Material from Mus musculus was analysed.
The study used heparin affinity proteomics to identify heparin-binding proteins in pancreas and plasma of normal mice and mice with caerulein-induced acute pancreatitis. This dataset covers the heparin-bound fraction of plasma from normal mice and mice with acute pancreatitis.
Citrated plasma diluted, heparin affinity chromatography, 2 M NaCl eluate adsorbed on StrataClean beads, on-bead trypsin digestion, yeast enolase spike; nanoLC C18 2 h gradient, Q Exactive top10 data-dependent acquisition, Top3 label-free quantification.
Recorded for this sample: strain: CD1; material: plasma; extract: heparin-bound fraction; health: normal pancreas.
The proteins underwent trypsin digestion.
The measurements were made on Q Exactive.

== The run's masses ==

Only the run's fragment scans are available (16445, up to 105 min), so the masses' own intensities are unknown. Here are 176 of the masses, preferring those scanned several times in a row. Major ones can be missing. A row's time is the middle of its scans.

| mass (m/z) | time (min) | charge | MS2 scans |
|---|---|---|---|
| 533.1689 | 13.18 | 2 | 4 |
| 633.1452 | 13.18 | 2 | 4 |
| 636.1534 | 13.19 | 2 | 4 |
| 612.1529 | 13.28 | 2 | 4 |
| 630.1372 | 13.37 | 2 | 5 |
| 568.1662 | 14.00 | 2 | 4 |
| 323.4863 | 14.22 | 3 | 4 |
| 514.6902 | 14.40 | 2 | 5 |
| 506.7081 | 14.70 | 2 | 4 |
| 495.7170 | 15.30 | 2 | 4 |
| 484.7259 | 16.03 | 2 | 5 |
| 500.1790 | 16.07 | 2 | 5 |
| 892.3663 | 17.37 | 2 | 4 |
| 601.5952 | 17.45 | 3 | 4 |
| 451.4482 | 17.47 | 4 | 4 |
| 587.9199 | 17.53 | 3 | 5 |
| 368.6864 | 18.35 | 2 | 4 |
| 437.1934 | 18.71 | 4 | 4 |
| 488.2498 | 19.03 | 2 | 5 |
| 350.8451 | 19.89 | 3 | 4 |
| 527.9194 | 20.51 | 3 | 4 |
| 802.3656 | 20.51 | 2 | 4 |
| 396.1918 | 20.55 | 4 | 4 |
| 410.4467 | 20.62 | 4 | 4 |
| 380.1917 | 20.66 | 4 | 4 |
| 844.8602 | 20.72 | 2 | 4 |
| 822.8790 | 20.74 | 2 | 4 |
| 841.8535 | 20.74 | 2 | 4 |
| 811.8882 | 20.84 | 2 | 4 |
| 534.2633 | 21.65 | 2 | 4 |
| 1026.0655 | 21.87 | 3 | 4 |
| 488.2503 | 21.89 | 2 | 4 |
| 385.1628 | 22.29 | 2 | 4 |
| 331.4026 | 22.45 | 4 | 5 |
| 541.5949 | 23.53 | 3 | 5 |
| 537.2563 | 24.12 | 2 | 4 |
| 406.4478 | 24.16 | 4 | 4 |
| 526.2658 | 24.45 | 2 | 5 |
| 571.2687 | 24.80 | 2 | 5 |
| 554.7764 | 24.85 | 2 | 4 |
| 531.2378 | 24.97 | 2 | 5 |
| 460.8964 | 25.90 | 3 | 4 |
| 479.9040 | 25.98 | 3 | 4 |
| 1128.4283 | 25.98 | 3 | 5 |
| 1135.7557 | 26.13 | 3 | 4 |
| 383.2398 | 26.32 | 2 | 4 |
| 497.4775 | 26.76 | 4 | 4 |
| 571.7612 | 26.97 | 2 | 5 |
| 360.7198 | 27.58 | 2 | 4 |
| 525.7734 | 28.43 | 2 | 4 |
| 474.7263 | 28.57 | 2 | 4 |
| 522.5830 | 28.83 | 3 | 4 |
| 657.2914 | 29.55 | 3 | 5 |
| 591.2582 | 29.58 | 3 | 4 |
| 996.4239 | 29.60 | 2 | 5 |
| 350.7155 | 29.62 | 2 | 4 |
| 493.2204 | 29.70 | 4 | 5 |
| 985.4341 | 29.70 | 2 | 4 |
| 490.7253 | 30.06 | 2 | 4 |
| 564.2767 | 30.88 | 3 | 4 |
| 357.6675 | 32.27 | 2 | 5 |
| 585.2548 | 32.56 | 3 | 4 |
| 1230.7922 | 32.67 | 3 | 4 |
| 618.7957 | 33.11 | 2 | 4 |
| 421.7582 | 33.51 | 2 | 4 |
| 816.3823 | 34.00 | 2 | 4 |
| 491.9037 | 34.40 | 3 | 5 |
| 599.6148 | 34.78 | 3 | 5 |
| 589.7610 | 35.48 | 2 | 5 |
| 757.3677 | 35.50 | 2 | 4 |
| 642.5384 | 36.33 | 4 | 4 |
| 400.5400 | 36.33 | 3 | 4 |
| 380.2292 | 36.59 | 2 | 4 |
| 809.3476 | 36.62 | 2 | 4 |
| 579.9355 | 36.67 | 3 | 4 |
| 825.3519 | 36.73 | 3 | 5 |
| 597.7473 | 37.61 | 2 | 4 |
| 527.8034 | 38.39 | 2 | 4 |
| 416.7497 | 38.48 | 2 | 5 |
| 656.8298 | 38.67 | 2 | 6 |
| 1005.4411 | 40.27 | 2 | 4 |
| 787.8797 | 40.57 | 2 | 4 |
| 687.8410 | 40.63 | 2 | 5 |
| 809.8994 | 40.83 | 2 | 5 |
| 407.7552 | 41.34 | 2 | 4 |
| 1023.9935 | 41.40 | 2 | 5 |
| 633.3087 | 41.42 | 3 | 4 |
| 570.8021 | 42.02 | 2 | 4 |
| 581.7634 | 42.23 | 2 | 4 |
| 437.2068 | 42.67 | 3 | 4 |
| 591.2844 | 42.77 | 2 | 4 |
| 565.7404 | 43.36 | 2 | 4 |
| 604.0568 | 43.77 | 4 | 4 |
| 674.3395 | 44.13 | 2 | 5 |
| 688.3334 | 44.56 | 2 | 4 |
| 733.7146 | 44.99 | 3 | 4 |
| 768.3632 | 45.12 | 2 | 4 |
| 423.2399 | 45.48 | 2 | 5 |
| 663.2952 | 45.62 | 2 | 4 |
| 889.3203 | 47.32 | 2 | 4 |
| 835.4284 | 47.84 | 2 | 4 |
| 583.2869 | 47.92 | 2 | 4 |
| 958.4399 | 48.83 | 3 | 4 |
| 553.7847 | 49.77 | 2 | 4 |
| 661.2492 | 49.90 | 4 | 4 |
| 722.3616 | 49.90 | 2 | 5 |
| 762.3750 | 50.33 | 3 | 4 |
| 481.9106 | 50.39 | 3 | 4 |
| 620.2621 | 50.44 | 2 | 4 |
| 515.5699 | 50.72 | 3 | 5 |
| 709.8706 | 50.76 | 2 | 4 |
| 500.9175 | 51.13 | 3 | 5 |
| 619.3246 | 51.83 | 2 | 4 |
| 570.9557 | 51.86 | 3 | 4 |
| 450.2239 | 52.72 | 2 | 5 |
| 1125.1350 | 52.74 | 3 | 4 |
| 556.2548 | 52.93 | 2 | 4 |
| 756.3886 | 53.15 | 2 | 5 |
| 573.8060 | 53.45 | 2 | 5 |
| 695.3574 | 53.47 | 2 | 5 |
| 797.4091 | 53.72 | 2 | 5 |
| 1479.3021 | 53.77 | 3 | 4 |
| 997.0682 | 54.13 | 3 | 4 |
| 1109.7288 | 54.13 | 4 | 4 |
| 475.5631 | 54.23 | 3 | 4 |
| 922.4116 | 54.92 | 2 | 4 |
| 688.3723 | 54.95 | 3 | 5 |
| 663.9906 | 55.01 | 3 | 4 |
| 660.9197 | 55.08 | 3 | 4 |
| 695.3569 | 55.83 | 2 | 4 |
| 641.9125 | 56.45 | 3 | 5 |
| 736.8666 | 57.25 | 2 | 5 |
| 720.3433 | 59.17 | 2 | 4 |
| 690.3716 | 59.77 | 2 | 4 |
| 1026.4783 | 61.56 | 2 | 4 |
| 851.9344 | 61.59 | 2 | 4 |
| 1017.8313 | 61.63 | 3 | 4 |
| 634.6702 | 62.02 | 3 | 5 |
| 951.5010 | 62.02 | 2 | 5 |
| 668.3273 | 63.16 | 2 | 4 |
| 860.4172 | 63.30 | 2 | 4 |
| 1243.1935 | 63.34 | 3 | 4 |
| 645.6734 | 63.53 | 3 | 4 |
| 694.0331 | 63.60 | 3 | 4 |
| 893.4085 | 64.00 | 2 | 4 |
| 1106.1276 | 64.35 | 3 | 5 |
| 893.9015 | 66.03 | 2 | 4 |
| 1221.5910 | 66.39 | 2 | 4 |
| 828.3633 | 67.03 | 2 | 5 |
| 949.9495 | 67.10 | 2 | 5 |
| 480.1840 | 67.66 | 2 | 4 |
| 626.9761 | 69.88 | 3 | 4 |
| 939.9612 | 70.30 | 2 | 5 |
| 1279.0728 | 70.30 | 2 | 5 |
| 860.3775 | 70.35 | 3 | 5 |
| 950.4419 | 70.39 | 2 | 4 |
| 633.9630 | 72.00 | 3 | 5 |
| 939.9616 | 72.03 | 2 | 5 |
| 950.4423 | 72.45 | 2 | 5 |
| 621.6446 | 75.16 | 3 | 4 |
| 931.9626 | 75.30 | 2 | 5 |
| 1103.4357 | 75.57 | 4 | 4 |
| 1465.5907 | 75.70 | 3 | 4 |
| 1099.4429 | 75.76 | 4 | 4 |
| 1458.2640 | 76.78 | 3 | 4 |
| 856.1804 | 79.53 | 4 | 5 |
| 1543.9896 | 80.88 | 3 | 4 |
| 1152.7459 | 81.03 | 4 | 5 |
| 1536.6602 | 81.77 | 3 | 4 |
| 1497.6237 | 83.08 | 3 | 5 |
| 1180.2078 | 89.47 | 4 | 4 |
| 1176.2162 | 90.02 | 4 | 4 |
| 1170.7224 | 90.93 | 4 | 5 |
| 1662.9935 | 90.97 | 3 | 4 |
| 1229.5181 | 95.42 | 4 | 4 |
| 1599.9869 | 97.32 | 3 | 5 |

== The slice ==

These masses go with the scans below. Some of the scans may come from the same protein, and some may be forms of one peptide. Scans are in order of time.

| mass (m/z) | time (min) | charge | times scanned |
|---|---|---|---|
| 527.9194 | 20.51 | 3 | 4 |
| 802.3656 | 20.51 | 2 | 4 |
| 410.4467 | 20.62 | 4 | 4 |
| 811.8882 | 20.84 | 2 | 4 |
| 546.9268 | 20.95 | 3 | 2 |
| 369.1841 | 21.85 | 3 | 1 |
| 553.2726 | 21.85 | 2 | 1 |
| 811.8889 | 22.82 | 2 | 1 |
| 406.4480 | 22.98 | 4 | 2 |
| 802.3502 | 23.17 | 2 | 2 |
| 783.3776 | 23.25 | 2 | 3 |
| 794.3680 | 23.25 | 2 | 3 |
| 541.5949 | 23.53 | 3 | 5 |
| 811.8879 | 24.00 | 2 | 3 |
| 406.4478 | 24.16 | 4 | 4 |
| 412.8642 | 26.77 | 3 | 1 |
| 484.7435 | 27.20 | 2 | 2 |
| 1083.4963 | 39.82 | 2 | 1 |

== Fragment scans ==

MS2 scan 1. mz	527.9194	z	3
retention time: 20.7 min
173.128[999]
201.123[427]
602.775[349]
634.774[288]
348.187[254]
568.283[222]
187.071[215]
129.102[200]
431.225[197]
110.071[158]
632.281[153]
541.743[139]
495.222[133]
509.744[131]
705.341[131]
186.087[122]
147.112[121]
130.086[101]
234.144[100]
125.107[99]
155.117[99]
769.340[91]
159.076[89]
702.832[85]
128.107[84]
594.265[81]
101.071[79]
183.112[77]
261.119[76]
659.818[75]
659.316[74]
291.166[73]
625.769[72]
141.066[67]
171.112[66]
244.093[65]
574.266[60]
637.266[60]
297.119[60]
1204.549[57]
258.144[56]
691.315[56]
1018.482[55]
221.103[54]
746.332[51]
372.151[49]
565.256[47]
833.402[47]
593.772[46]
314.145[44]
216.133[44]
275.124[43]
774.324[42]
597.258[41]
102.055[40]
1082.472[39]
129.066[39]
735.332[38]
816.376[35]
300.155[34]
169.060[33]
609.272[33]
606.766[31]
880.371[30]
Sequences that fit:
1. LSIGEGQQHHM[Oxidation]GGSK, almost certain
Explained peaks: imm Q (101.071), imm E (102.055), imm H (110.071), y1-H2O (129.102), y1-NH3 (130.086), y1 (147.112), int. GE-CO (159.076), int. GE-H2O (169.060), int. IG (171.112), a2 (173.128), b2-H2O (183.112), int. GQ (186.087), int. GE (187.071), b2 (201.123), y2-H2O (216.133), y2 (234.144), int. GEG (244.093), int. SIG (258.144), int. HH (275.124), y3 (291.166), int. IGE (300.155), int. GQQ (314.145), y4 (348.187), int. GEGQ (372.151), y5-CH4SO (431.225), y5 (495.222), y10-CH4SO^2 (509.744), y10^2 (541.743), y6-CH4SO (568.283), y11-H2O^2 (597.258), y12-CH4SO^2 (602.775), b11-NH3^2 (609.272), y12-H2O^2 (625.769), y6 (632.281), y12^2 (634.774), y13-CH4SO^2 (659.316), y13-CH4SO^2+i (659.818), y13^2 (691.315), y7-CH4SO (705.341), y7 (769.340), y8-CH4SO (833.402), y8-NH3 (880.371), y10-CH4SO (1018.482), y10 (1082.472), y12-CH4SO (1204.549)

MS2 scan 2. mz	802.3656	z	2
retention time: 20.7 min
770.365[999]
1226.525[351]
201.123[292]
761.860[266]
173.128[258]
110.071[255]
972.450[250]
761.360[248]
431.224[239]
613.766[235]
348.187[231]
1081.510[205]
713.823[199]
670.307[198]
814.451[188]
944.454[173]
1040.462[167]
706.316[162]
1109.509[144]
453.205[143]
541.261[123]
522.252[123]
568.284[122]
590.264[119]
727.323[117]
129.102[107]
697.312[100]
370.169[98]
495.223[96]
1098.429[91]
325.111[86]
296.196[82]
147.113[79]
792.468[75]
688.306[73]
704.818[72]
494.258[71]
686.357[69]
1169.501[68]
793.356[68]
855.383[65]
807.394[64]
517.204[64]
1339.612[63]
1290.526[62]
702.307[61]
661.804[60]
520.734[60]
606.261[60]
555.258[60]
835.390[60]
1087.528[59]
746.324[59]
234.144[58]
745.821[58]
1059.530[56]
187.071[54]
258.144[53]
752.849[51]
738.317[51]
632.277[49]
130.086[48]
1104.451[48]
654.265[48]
Compared with scan 1, the neutral mass is about 21.98 Da heavier. Shared peaks include that scan's b2, y1, y2, y4, y5 and y6. Moved by the same mass, divided by the ion's charge: that scan's y13^2 to 702.307.
Sequences that fit:
1. LSIGEGQQHHM[Oxidation]GGSK + a sodium ion in place of a proton (+21.982 Da) (site open), highly likely
Explained peaks: imm H (110.071), y1-H2O (129.102), y1-NH3 (130.086), y1 (147.113), a2 (173.128), b2 (201.123), y2 (234.144), int. SIG (258.144), b3-H2O (296.196), y4 (348.187), y5-CH4SO (431.224), a5 (494.258), y5 (495.223), b5 (522.252), b10^2 (555.258), y6-CH4SO (568.284), y6 (632.277), y13-CH4SO^2 (670.307), y13^2 (702.307), y14-CH4SO^2 (713.823), y14^2 (745.821), y14^2+i (746.324), p-CH4SO^2 (770.365), p-H2O^2 (793.356), a8 (807.394), b8 (835.390), a9 (944.454), b9 (972.450), a10 (1081.510), b10 (1109.509), y11-CH4SO (1169.501), y12-CH4SO (1226.525), y12 (1290.526), y13-CH4SO (1339.612)

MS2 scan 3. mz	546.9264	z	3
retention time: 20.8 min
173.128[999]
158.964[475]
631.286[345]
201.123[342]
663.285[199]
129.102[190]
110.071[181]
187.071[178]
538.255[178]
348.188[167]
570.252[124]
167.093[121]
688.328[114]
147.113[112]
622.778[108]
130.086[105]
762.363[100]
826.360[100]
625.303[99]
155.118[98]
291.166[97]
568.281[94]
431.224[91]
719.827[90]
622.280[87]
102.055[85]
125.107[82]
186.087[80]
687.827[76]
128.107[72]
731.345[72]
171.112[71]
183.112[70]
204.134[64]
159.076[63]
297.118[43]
Sequences that fit:
1. LSIGEGQQH[Carbamidomethyl]HM[Oxidation]GGSK, less likely
2. LSIGEGQQHH[Carbamidomethyl]M[Oxidation]GGSK, less likely
Explained peaks, taking the likeliest candidate: imm E (102.055), imm H (110.071), y1-H2O (129.102), y1-NH3 (130.086), y1 (147.113), int. GE-CO (159.076), int. IG (171.112), a2 (173.128), b2-H2O (183.112), int. GQ (186.087), int. GE (187.071), b2 (201.123), y3 (291.166), y4 (348.188), y5-CH4SO (431.224), y10-CH4SO^2 (538.255), y6-CH4SO (568.281), y10^2 (570.252), y12-CH4SO^2 (631.286), y12^2 (663.285), y13-CH4SO^2 (687.827), y13-CH4SO^2+i (688.328), y13^2 (719.827), y7-CH4SO (762.363), y7 (826.360)

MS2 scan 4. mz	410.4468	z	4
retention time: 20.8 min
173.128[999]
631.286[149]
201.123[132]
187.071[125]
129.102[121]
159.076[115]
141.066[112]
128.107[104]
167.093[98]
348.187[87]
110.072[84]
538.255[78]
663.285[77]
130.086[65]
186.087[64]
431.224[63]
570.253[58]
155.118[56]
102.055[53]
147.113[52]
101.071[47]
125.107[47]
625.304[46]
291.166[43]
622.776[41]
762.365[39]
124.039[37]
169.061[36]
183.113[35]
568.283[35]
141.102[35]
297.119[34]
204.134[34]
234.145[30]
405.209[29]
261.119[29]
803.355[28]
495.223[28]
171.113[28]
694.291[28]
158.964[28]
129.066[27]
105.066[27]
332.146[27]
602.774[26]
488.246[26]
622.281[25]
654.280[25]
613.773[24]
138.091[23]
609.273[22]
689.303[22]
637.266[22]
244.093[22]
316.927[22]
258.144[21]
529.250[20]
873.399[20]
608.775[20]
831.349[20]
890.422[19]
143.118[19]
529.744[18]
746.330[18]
Against scan 1, this peptide measures about 57.02 Da heavier. Recurring here: scan 1's b2, y1, y2, y3, y4 and y5. Moved by the same mass, divided by the ion's charge: that scan's y6 to 689.303, y10^2 to 570.253, y12^2 to 663.285.
Sequences that fit:
1. LSIGEGQQHH[Carbamidomethyl]M[Oxidation]GGSK, more likely than not
2. LSIGEGQQH[Carbamidomethyl]HM[Oxidation]GGSK, less likely
Explained peaks, taking the likeliest candidate: imm Q (101.071), imm E (102.055), imm H (110.072), y1-H2O (129.102), y1-NH3 (130.086), int. IG-CO (143.118), y1 (147.113), int. GE-CO (159.076), int. GE-H2O (169.061), int. IG (171.113), a2 (173.128), b2-H2O (183.113), int. GQ (186.087), int. GE (187.071), b2 (201.123), y2 (234.145), int. GEG (244.093), int. SIG (258.144), y3 (291.166), y12^4 (332.146), y4 (348.187), y5-CH4SO (431.224), y5 (495.223), y10-CH4SO^2 (538.255), y10^2 (570.253), y6-CH4SO (625.304), y12-CH4SO^2 (631.286), y12-H2O^2 (654.280), y12^2 (663.285), y6 (689.303), y7-CH4SO (762.365), y8-CH4SO (890.422)

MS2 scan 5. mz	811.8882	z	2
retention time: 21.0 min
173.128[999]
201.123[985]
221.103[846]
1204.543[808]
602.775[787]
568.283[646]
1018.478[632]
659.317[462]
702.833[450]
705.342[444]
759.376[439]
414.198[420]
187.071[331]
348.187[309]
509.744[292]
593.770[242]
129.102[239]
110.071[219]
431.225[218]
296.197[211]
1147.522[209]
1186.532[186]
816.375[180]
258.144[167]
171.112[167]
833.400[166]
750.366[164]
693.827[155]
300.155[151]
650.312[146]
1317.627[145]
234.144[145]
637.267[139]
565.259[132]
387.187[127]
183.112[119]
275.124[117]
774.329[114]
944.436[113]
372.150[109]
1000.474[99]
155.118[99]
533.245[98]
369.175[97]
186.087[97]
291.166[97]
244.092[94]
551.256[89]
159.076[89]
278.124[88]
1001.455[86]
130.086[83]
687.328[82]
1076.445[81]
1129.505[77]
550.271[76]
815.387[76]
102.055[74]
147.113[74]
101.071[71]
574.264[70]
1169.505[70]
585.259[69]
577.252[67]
Sequences that fit:
1. LSIGEGQQH[Carbamidomethyl]HMGGSK, less likely
2. LSIGEGQQHH[Carbamidomethyl]MGGSK, less likely
3. LSIGEGQQHHM[Carbamidomethyl]GGSK, less likely
Explained peaks, taking the likeliest candidate: imm Q (101.071), imm E (102.055), imm H (110.071), y1-H2O (129.102), y1-NH3 (130.086), y1 (147.113), a2 (173.128), b2-H2O (183.112), b2 (201.123), y2 (234.144), int. GEG (244.092), int. SIG (258.144), y3 (291.166), b3-H2O (296.197), int. IGE (300.155), y4 (348.187), int. GEGQ (372.150), int. SIGE (387.187)

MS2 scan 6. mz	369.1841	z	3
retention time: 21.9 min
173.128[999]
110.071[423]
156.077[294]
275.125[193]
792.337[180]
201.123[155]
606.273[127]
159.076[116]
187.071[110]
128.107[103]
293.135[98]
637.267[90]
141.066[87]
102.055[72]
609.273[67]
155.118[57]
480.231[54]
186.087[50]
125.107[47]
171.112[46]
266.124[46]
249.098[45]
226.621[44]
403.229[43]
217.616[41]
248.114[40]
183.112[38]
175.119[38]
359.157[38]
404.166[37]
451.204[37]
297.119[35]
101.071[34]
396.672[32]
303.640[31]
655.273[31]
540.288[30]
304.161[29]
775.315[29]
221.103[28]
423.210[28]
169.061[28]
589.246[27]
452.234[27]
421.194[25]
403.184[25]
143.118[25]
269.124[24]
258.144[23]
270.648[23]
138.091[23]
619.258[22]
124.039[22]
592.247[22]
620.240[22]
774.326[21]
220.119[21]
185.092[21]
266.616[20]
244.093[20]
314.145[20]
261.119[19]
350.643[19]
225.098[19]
Against scan 1, the neutral mass is about 476.21 Da lighter. Recurring here: that scan's b2. Shifted by that mass, divided by the ion's charge: scan 1's y6 to 156.077 (y1 here), y7 to 293.135 (y2 here), y10 to 606.273 (y5 here), y10^2 to 303.640 (y5^2 here), y12^2 to 396.672 (y7^2 here).
Sequences that fit:
1. LSIGEGQQHH, almost certain
Explained peaks: imm Q (101.071), imm E (102.055), imm H (110.071), int. IG-CO (143.118), y1 (156.077), int. GE-CO (159.076), int. GE-H2O (169.061), int. IG (171.112), a2 (173.128), b2-H2O (183.112), int. GQ (186.087), int. GE (187.071), b2 (201.123), int. GEG (244.093), int. SIG (258.144), int. QH (266.124), y4-NH3^2 (266.616), y2-H2O (275.125), y2 (293.135), y5^2 (303.640), int. GQQ (314.145), y6-H2O^2 (359.157), y7^2 (396.672), y3-H2O (403.184), y3-NH3 (404.166), y3 (421.194), int. GQQH (451.204), y5-NH3 (589.246), y5 (606.273), y7-H2O (774.326), y7-NH3 (775.315), y7 (792.337)

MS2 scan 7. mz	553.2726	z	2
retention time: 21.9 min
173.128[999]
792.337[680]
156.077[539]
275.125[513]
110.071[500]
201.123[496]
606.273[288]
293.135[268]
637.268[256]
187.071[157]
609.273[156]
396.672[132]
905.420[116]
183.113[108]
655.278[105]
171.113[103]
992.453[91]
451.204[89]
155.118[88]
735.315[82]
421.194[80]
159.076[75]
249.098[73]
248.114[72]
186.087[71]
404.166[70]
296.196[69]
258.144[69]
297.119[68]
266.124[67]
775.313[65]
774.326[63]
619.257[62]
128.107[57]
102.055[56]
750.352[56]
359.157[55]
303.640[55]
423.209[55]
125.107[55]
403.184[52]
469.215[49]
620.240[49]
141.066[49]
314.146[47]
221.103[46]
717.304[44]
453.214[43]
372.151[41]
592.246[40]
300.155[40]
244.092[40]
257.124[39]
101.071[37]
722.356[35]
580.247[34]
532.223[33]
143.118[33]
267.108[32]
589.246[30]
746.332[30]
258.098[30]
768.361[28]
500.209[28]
The same neutral mass as scan 6, at another charge and at about the same time. The peaks in common include scan 6's b2, y1, y2, y3, y5, y5^2, y7 and y7^2.
Sequences that fit:
1. LSIGEGQQHH, almost certain
Explained peaks: imm Q (101.071), imm E (102.055), imm H (110.071), int. IG-CO (143.118), y1 (156.077), int. GE-CO (159.076), int. IG (171.113), a2 (173.128), b2-H2O (183.113), int. GQ (186.087), int. GE (187.071), b2 (201.123), int. GEG (244.092), int. QQ (257.124), int. SIG (258.144), int. QH (266.124), y2-H2O (275.125), y2 (293.135), b3-H2O (296.196), int. IGE (300.155), y5^2 (303.640), int. GQQ (314.146), y6-H2O^2 (359.157), int. GEGQ (372.151), y7^2 (396.672), y3-H2O (403.184), y3-NH3 (404.166), y3 (421.194), int. GQQH (451.204), y8^2 (453.214), y4-NH3 (532.223), y5-NH3 (589.246), y5 (606.273), y6-H2O (717.304), y6 (735.315), y7-H2O (774.326), y7-NH3 (775.313), y7 (792.337), y8 (905.420), y9 (992.453)

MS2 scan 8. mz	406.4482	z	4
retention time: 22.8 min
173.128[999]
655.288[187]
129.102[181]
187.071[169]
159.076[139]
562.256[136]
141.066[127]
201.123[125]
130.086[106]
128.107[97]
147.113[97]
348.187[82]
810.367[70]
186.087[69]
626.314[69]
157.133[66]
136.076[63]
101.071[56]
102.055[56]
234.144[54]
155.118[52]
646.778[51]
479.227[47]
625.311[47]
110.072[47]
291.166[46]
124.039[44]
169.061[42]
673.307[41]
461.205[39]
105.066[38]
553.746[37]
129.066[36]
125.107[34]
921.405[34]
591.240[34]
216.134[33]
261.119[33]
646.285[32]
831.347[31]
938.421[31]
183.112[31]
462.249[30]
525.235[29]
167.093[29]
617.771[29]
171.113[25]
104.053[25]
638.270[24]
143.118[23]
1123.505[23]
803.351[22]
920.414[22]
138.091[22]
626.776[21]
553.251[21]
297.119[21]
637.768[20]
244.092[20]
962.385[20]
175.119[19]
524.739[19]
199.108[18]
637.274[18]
Relative to scan 1, the neutral mass is about 41.03 Da heavier. Shared peaks include that scan's b2, y1, y2, y3 and y4. Shifted by that mass, divided by the ion's charge: scan 1's y6 to 673.307, y7 to 810.367, y10 to 1123.505, y10^2 to 562.256, y12^2 to 655.288.
Sequences that fit:
1. LSIGEGQQHH[Carbamidomethyl]MGGSK, more likely than not
Explained peaks: imm Q (101.071), imm E (102.055), imm M (104.053), imm H (110.072), y1-H2O (129.102), y1-NH3 (130.086), int. IG-CO (143.118), y1 (147.113), int. GE-CO (159.076), int. GE-H2O (169.061), int. IG (171.113), a2 (173.128), b2-H2O (183.112), int. GQ (186.087), int. GE (187.071), b2 (201.123), y2-H2O (216.134), y2 (234.144), int. GEG (244.092), y3 (291.166), y4 (348.187), y8-NH3^2 (461.205), y5 (479.227), y9-H2O^2 (524.739), y9-NH3^2 (525.235), y10-H2O^2 (553.251), y10-NH3^2 (553.746), y10^2 (562.256), y11-H2O^2 (617.771), y11^2 (626.776), y12-H2O^2 (646.285), y12-NH3^2 (646.778), y12^2 (655.288), y6 (673.307), y7 (810.367), y8-H2O (920.414), y8-NH3 (921.405), y8 (938.421), y10 (1123.505)

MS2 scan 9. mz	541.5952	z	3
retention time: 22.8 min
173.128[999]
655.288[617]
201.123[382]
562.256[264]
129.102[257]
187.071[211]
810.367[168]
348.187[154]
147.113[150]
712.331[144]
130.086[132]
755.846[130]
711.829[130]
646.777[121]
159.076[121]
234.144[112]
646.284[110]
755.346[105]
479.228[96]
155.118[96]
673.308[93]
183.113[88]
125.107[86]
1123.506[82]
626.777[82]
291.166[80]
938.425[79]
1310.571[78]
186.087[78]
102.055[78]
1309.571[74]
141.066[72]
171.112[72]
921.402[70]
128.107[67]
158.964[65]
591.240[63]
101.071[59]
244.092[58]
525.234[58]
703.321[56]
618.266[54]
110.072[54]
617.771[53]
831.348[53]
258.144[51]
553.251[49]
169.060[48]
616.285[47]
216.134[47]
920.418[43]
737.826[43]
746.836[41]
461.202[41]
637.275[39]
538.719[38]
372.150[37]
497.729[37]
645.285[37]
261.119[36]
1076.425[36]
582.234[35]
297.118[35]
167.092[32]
Sequences that fit:
1. LSIGEGQQHH[Carbamidomethyl]MGGSK, about even
2. LSIGEGQQH[Carbamidomethyl]HMGGSK, less likely
Explained peaks, taking the likeliest candidate: imm Q (101.071), imm E (102.055), imm H (110.072), y1-H2O (129.102), y1-NH3 (130.086), y1 (147.113), int. GE-CO (159.076), int. GE-H2O (169.060), int. IG (171.112), a2 (173.128), b2-H2O (183.113), int. GQ (186.087), int. GE (187.071), b2 (201.123), y2-H2O (216.134), y2 (234.144), int. GEG (244.092), int. SIG (258.144), y3 (291.166), y4 (348.187), int. GEGQ (372.150), y8-NH3^2 (461.202), y5 (479.228), y9-NH3^2 (525.234), y10-H2O^2 (553.251), y10^2 (562.256), int. QHH[Carbamidomethyl]M (591.240), y11-H2O^2 (617.771), y11-NH3^2 (618.266), y11^2 (626.777), y12-H2O^2 (646.284), y12-NH3^2 (646.777), y12^2 (655.288), y6 (673.308), y13-NH3^2 (703.321), y13^2 (711.829), y13^2+i (712.331), y14-NH3^2 (746.836), y14^2 (755.346), y14^2+i (755.846), y7 (810.367), y8-H2O (920.418), y8-NH3 (921.402), y8 (938.425), y10 (1123.506), y12 (1309.571), y12+i (1310.571)

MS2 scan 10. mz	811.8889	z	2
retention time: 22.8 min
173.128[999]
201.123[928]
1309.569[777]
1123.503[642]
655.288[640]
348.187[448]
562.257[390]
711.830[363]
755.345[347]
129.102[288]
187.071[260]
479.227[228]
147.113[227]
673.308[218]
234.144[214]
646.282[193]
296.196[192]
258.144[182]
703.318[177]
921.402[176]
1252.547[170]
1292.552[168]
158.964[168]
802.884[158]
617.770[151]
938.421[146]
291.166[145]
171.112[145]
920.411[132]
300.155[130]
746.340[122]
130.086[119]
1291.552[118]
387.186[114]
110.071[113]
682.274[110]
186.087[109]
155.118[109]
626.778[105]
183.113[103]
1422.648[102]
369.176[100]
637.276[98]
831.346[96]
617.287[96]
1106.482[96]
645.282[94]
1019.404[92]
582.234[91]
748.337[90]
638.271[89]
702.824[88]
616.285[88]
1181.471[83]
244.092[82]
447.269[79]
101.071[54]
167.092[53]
Relative to scan 1, this peptide measures about 41.03 Da heavier. Recurring here: that scan's b2, y1, y2, y3 and y4. Moved by the same mass, divided by the ion's charge: scan 1's y6 to 673.308, y10 to 1123.503, y10^2 to 562.257, y12^2 to 655.288, y13^2 to 711.830.
Sequences that fit:
1. LSIGEGQQHH[Carbamidomethyl]MGGSK, about even
2. LSIGEGQQH[Carbamidomethyl]HMGGSK, less likely
Explained peaks, taking the likeliest candidate: imm Q (101.071), imm H (110.071), y1-H2O (129.102), y1-NH3 (130.086), y1 (147.113), int. IG (171.112), a2 (173.128), b2-H2O (183.113), int. GQ (186.087), int. GE (187.071), b2 (201.123), y2 (234.144), int. GEG (244.092), int. SIG (258.144), y3 (291.166), b3-H2O (296.196), int. IGE (300.155), y4 (348.187), int. SIGE (387.186), y5 (479.227), y10^2 (562.257), y11-H2O^2 (617.770), y11^2 (626.778), y12-H2O^2 (646.282), y12^2 (655.288), y6 (673.308), y13-H2O^2 (702.824), y13-NH3^2 (703.318), y13^2 (711.830), y14-H2O^2 (746.340), y14^2 (755.345), p-H2O^2 (802.884), y8-H2O (920.411), y8-NH3 (921.402), y8 (938.421), y10-NH3 (1106.482), y10 (1123.503), y11 (1252.547), y12-H2O (1291.552), y12-NH3 (1292.552), y12 (1309.569), y13 (1422.648)

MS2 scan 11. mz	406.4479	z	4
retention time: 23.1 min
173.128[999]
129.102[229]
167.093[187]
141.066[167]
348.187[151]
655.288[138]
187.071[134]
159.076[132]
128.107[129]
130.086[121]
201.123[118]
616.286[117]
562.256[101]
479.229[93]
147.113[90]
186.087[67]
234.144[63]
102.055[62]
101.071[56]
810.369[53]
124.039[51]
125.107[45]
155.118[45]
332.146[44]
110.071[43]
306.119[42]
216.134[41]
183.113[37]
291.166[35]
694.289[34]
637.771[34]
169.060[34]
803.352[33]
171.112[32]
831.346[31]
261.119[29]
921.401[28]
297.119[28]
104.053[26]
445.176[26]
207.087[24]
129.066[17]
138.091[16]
Compared with scan 1, the neutral mass is about 41.03 Da heavier. Recurring here: that scan's b2, y1, y2, y3 and y4. Shifted by that mass, divided by the ion's charge: that scan's y7 to 810.369, y10^2 to 562.256, y12^2 to 655.288.
Sequences that fit:
1. LSIGEGQQH[Carbamidomethyl]HMGGSK, more likely than not
Explained peaks: imm Q (101.071), imm E (102.055), imm M (104.053), imm H (110.071), y1-H2O (129.102), y1-NH3 (130.086), y1 (147.113), int. GE-CO (159.076), int. GE-H2O (169.060), int. IG (171.112), a2 (173.128), b2-H2O (183.113), int. GQ (186.087), int. GE (187.071), b2 (201.123), y2-H2O (216.134), y2 (234.144), y3 (291.166), int. H[Carbamidomethyl]H (332.146), y4 (348.187), y5 (479.229), y10^2 (562.256), y6 (616.286), y12^2 (655.288), y7 (810.369), y8-NH3 (921.401)

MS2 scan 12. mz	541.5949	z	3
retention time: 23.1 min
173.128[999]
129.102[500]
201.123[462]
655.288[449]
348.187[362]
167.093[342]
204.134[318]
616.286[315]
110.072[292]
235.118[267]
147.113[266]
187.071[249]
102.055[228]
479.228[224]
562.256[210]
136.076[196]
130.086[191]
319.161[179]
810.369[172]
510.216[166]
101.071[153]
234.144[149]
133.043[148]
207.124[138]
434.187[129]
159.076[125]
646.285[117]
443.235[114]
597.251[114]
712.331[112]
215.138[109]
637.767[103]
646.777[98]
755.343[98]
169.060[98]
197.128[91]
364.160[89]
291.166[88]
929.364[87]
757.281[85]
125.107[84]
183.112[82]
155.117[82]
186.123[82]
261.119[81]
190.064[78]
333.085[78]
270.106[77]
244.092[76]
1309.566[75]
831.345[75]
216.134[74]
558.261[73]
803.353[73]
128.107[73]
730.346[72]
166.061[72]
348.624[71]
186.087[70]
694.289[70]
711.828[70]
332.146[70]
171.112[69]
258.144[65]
Against scan 1, the neutral mass is about 41.03 Da heavier. Recurring here: scan 1's b2, y1, y2, y3 and y4. Moved by the same mass, divided by the ion's charge: that scan's y7 to 810.369, y10^2 to 562.256, y12^2 to 655.288, y13^2 to 711.828.
Sequences that fit:
1. LSIGEGQQH[Carbamidomethyl]HMGGSK, highly likely
Explained peaks: imm Q (101.071), imm E (102.055), imm H (110.072), y1-H2O (129.102), y1-NH3 (130.086), y1 (147.113), int. GE-CO (159.076), int. GE-H2O (169.060), int. IG (171.112), a2 (173.128), b2-H2O (183.112), int. GQ (186.087), int. GE (187.071), b2 (201.123), y2-H2O (216.134), y2 (234.144), int. GEG (244.092), int. SIG (258.144), y3 (291.166), int. H[Carbamidomethyl]H (332.146), y4 (348.187), y5 (479.228), y10^2 (562.256), y6 (616.286), y12-H2O^2 (646.285), y12-NH3^2 (646.777), y12^2 (655.288), y13^2 (711.828), y13^2+i (712.331), y14^2 (755.343), y7 (810.369), y12 (1309.566)

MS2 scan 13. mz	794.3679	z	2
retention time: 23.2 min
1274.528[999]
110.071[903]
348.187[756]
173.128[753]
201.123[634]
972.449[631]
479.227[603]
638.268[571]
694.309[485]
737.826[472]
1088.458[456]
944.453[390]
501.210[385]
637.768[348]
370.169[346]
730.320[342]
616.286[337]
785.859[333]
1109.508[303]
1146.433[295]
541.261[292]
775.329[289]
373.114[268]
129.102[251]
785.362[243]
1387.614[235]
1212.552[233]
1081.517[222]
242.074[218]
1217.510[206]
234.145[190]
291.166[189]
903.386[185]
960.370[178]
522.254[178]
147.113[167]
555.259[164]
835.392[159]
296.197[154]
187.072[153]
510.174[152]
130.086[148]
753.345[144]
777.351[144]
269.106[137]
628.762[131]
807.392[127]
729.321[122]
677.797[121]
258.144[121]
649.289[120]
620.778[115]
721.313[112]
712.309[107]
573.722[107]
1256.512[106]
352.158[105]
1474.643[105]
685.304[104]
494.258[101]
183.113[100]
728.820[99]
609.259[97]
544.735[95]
Sequences that fit: unknown

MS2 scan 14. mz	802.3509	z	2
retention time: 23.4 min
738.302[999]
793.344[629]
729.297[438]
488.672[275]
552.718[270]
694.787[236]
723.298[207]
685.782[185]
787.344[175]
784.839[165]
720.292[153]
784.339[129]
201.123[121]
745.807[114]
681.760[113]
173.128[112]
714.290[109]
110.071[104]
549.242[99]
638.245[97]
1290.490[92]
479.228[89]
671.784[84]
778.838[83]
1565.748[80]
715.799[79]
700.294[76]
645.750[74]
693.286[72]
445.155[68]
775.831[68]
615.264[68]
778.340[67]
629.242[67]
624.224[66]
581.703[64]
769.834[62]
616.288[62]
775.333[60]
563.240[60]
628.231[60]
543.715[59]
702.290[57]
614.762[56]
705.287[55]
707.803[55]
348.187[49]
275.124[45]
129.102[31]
Relative to scan 12, the neutral mass is about 19.08 Da lighter. Shared peaks include scan 12's b2, y4, y5 and y6. Shifted by that mass, divided by the ion's charge: scan 12's y12 to 1290.490, y12^2 to 645.750, y13^2 to 702.290, y14^2 to 745.807.
Sequences that fit:
1. LSIGEGQQHHMGGSK + a calcium ion in place of two protons (+37.947 Da) (site open), highly likely
Explained peaks: imm H (110.071), y1-H2O (129.102), a2 (173.128), b2 (201.123), int. HH (275.124), y4 (348.187), y5 (479.228), b10^2 (563.240), y6 (616.288), y12^2 (645.750), b13^2 (685.782), y13-H2O^2 (693.286), y13^2 (702.290), b7-H2O (705.287), b14-H2O^2 (720.292), b7 (723.298), b14^2 (729.297), y14^2 (745.807), p-H2O^2 (793.344), y12 (1290.490)

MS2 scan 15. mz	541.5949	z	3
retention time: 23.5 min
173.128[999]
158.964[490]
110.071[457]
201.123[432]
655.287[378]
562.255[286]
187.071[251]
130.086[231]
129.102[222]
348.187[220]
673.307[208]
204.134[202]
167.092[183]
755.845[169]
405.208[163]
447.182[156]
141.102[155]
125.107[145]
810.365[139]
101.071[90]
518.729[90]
Sequences that fit: none found

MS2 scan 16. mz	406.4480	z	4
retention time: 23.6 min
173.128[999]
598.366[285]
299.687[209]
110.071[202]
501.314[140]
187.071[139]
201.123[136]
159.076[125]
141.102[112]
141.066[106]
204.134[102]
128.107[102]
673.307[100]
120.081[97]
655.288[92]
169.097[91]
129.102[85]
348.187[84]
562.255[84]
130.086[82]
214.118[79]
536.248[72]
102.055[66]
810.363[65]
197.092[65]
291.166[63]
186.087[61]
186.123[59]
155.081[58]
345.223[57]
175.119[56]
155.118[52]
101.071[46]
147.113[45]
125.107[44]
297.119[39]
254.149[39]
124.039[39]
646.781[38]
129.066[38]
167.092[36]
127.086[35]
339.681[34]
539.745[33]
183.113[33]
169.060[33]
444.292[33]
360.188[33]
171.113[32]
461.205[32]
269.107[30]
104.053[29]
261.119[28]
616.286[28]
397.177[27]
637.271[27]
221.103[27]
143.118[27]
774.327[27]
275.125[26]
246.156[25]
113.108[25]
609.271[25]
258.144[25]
Sequences that fit:
1. LSIGEGQQHHM[Carbamidomethyl]GGSK, about even
2. LSIGEGQQHH[Carbamidomethyl]MGGSK, less likely
3. LSIGEGQQH[Carbamidomethyl]HMGGSK, less likely
Explained peaks, taking the likeliest candidate: imm Q (101.071), imm E (102.055), imm M (104.053), imm H (110.071), y1-H2O (129.102), y1-NH3 (130.086), int. IG-CO (143.118), y1 (147.113), int. GE-CO (159.076), int. GE-H2O (169.060), int. IG (171.113), a2 (173.128), b2-H2O (183.113), int. GQ (186.087), int. GE (187.071), b2 (201.123), int. SIG (258.144), int. HH (275.125), y3 (291.166), y4 (348.187), y7-NH3^2 (397.177), y8-NH3^2 (461.205), y5 (536.248), y10^2 (562.255), y12^2 (655.288), y6 (673.307), y7 (810.363)

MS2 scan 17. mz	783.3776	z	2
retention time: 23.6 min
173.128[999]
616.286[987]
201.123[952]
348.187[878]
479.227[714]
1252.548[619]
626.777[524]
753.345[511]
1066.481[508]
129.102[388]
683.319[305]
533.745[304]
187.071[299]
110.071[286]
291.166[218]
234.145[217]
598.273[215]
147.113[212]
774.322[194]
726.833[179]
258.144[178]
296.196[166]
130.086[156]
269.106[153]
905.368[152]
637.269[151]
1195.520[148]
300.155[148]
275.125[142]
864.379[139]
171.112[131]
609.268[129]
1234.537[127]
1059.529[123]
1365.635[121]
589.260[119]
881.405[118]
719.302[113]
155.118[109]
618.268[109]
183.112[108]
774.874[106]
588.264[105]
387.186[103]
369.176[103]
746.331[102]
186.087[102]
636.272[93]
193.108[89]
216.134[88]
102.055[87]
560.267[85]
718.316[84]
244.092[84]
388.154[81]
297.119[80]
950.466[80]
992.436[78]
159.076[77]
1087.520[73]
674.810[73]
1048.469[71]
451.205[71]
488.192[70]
Against scan 12, this peptide measures about 57.02 Da lighter. Recurring here: scan 12's b2, y1, y2, y3, y4, y5 and y6. Moved by the same mass, divided by the ion's charge: scan 12's y7 to 753.345, y10^2 to 533.745, y12 to 1252.548, y12^2 to 626.777, y13^2 to 683.319.
Sequences that fit:
1. LSIGEGQQHHMGGSK, almost certain
Explained peaks: imm E (102.055), imm H (110.071), y1-H2O (129.102), y1-NH3 (130.086), y1 (147.113), int. GE-CO (159.076), int. IG (171.112), a2 (173.128), b2-H2O (183.112), int. GQ (186.087), int. GE (187.071), b2 (201.123), y2-H2O (216.134), y2 (234.145), int. GEG (244.092), int. SIG (258.144), int. HM (269.106), int. HH (275.125), y3 (291.166), b3-H2O (296.196), int. IGE (300.155), y4 (348.187), int. SIGE (387.186), int. GQQH (451.205), y5 (479.227), y10^2 (533.745), y11-H2O^2 (589.260), y6 (616.286), y12-NH3^2 (618.268), y12^2 (626.777), y13-NH3^2 (674.810), y13^2 (683.319), y14-NH3^2 (718.316), y14^2 (726.833), y7 (753.345), y8-NH3 (864.379), y8 (881.405), b9 (950.466), y9-NH3 (992.436), y10-H2O (1048.469), a10 (1059.529), y10 (1066.481), b10 (1087.520), y11 (1195.520), y12-H2O (1234.537), y12 (1252.548), y13 (1365.635)

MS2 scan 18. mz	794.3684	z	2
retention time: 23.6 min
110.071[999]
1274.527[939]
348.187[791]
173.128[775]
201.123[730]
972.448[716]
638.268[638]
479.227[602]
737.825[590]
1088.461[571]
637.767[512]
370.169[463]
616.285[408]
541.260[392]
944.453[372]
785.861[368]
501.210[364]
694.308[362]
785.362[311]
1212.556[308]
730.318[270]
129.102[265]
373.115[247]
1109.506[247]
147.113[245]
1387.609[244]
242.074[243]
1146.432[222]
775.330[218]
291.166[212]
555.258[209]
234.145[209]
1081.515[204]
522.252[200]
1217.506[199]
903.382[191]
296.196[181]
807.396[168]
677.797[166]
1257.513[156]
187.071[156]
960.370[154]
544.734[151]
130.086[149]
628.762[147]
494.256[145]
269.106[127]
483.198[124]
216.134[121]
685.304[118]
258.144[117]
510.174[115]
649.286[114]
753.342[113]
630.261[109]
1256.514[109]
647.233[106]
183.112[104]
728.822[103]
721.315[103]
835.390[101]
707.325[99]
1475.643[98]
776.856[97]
Against scan 2, this peptide measures about 15.99 Da lighter. Recurring here: scan 2's b5, b8, b9, b10, b10^2, y1, y2 and y4. Moved by the same mass, divided by the ion's charge: scan 2's y5 to 479.227, y6 to 616.285, y12 to 1274.527, y13^2 to 694.308, y14^2 to 737.825.
Sequences that fit:
1. LSIGEGQQHHMGGSK with a sodium ion in place of a proton (+21.982 Da); the site is not settled, highly likely
Explained peaks: imm H (110.071), y1-H2O (129.102), y1-NH3 (130.086), y1 (147.113), a2 (173.128), b2-H2O (183.112), b2 (201.123), y2-H2O (216.134), y2 (234.145), int. SIG (258.144), int. HM (269.106), y3 (291.166), b3-H2O (296.196), y4 (348.187), y5 (479.227), a5 (494.256), b5 (522.252), b10^2 (555.258), y6 (616.285), y12-H2O^2 (628.762), y12^2 (637.767), y12^2+i (638.268), b12^2 (649.286), b13^2 (677.797), y13-H2O^2 (685.304), y13^2 (694.308), b7 (707.325), b14^2 (721.315), y14-H2O^2 (728.822), y14^2 (737.825), y7 (753.342), p-H2O^2 (785.362), p-NH3^2 (785.861), a8 (807.396), b8 (835.390), a9 (944.453), b9 (972.448), a10 (1081.515), b10 (1109.506), y11 (1217.506), y12-H2O (1256.514), y12-H2O+i (1257.513), y12 (1274.527), y13 (1387.609)

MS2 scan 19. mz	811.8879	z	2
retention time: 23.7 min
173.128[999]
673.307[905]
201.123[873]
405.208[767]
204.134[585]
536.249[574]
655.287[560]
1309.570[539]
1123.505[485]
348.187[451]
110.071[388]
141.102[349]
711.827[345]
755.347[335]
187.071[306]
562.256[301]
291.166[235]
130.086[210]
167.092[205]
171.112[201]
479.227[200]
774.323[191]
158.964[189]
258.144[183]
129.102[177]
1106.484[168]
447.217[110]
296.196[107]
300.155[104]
Sequences that fit: no reliable match

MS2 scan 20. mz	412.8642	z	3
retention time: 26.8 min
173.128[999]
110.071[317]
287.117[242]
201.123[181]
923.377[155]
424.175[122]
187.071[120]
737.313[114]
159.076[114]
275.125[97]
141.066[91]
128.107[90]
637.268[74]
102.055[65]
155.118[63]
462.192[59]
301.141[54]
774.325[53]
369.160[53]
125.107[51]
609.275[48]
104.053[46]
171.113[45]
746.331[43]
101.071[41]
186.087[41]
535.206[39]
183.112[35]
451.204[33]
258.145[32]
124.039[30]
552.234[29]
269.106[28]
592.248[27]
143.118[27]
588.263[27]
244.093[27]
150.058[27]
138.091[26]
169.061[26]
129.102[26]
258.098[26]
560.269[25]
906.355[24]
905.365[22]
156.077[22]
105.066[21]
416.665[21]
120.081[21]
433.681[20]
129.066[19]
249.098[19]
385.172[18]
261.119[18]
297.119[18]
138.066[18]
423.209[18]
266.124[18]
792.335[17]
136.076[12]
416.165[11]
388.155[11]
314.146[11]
Against scan 7, this peptide measures about 131.04 Da heavier. The peaks in common include that scan's b2. Shifted by that mass, divided by the ion's charge: scan 7's y1 to 287.117 (y2 here), y2 to 424.175 (y3 here), y3 to 552.234 (y4 here), y5 to 737.313 (y6 here), y5^2 to 369.160 (y6^2 here).
Sequences that fit:
1. LSIGEGQQHHM, almost certain
Explained peaks: imm Q (101.071), imm E (102.055), imm M (104.053), imm H (110.071), int. IG-CO (143.118), y1 (150.058), int. GE-CO (159.076), int. GE-H2O (169.061), int. IG (171.113), a2 (173.128), b2-H2O (183.112), int. GQ (186.087), int. GE (187.071), b2 (201.123), int. GEG (244.093), int. SIG (258.145), int. QH (266.124), y2-H2O (269.106), int. HH (275.125), y2 (287.117), int. GQQ (314.146), y6^2 (369.160), y3 (424.175), y7^2 (433.681), int. GQQH (451.204), y8^2 (462.192), y4-NH3 (535.206), y4 (552.234), y6 (737.313), y8-H2O (905.365), y8-NH3 (906.355), y8 (923.377)

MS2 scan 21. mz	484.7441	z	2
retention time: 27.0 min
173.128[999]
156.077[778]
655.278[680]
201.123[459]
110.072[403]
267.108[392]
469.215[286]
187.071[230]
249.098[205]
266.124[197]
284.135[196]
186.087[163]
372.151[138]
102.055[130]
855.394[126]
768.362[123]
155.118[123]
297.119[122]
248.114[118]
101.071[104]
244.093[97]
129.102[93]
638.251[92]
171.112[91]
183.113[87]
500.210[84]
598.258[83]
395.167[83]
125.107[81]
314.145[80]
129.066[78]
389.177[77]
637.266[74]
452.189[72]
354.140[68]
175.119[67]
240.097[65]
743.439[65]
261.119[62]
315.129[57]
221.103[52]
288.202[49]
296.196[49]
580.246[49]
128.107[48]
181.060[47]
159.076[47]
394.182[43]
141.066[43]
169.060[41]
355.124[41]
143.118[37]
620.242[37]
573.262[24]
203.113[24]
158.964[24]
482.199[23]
Relative to scan 6, this peptide measures about 137.06 Da lighter. Recurring here: that scan's b2 and y1. Shifted by that mass: scan 6's y3 to 284.135 (y2 here), y5 to 469.215 (y4 here), y7 to 655.278 (y6 here).
Sequences that fit:
1. LSIGEGQQH, almost certain
Explained peaks: imm Q (101.071), imm E (102.055), imm H (110.072), int. IG-CO (143.118), y1 (156.077), int. GE-CO (159.076), int. GE-H2O (169.060), int. IG (171.112), a2 (173.128), b2-H2O (183.113), int. GQ (186.087), int. GE (187.071), b2 (201.123), int. GEG (244.093), y2-H2O (266.124), y2-NH3 (267.108), y2 (284.135), b3-H2O (296.196), int. EGQ-H2O (297.119), int. GQQ (314.145), int. EGQ (315.129), int. GEGQ (372.151), y3-H2O (394.182), y3-NH3 (395.167), y4-NH3 (452.189), y4 (469.215), y5-H2O (580.246), y5 (598.258), y6-H2O (637.266), y6-NH3 (638.251), y6 (655.278), y7 (768.362), y8 (855.394)

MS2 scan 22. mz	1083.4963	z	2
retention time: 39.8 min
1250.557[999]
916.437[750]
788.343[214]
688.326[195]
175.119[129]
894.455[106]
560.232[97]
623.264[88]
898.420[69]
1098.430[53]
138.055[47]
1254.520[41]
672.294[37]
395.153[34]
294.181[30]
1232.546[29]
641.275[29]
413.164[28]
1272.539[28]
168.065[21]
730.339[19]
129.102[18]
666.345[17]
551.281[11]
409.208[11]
Sequences that fit: unidentified

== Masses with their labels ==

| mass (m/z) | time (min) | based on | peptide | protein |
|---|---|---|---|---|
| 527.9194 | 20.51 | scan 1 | LSIGEGQQHHM[Oxidation]GGSK | Fgg |
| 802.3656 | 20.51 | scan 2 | LSIGEGQQHHM[Oxidation]GGSK, carrying a sodium ion in place of a proton (+21.982 Da) at an undetermined site | Fgg |
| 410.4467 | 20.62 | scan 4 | LSIGEGQQHH[Carbamidomethyl]M[Oxidation]GGSK (uncertain) | Fgg, if the peptide is right |
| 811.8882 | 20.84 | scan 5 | LSIGEGQQH[Carbamidomethyl]HMGGSK (only a guess) | Fgg, if the peptide is right |
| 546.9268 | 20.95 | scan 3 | LSIGEGQQH[Carbamidomethyl]HM[Oxidation]GGSK (only a guess) | Fgg, if the peptide is right |
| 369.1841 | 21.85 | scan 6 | LSIGEGQQHH | Fgg |
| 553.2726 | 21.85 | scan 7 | LSIGEGQQHH | Fgg |
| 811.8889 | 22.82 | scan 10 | LSIGEGQQHH[Carbamidomethyl]MGGSK (uncertain) | Fgg, if the peptide is right |
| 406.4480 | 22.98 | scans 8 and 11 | LSIGEGQQHH[Carbamidomethyl]MGGSK (uncertain) | Fgg, if the peptide is right |
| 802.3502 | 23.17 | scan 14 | LSIGEGQQHHMGGSK and a calcium ion in place of two protons (+37.947 Da), position not fixed by the fragments | Fgg |
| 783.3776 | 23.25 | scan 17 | LSIGEGQQHHMGGSK | Fgg |
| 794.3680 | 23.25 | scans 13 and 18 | LSIGEGQQHHMGGSK plus a sodium ion in place of a proton (+21.982 Da), site not determined | Fgg |
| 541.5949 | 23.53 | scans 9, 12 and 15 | LSIGEGQQH[Carbamidomethyl]HMGGSK | Fgg |
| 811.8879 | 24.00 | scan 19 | unknown | - |
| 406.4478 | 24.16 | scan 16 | LSIGEGQQHHM[Carbamidomethyl]GGSK (only a guess) | Fgg, if the peptide is right |
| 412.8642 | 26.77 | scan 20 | LSIGEGQQHHM | Fgg |
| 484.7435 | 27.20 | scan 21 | LSIGEGQQH | Fgg |
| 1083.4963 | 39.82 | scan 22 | unknown | - |

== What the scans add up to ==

- Scans 1, 2, 6, 7, 12, 14, 17, 18, 20 and 21: 4 peptides of Fibrinogen gamma chain (Fgg, Q8VCM7). These scans cover residues 417-431 of its 436 residues. Scans 3, 4, 5, 8, 9, 10, 11 and 16 may belong here too.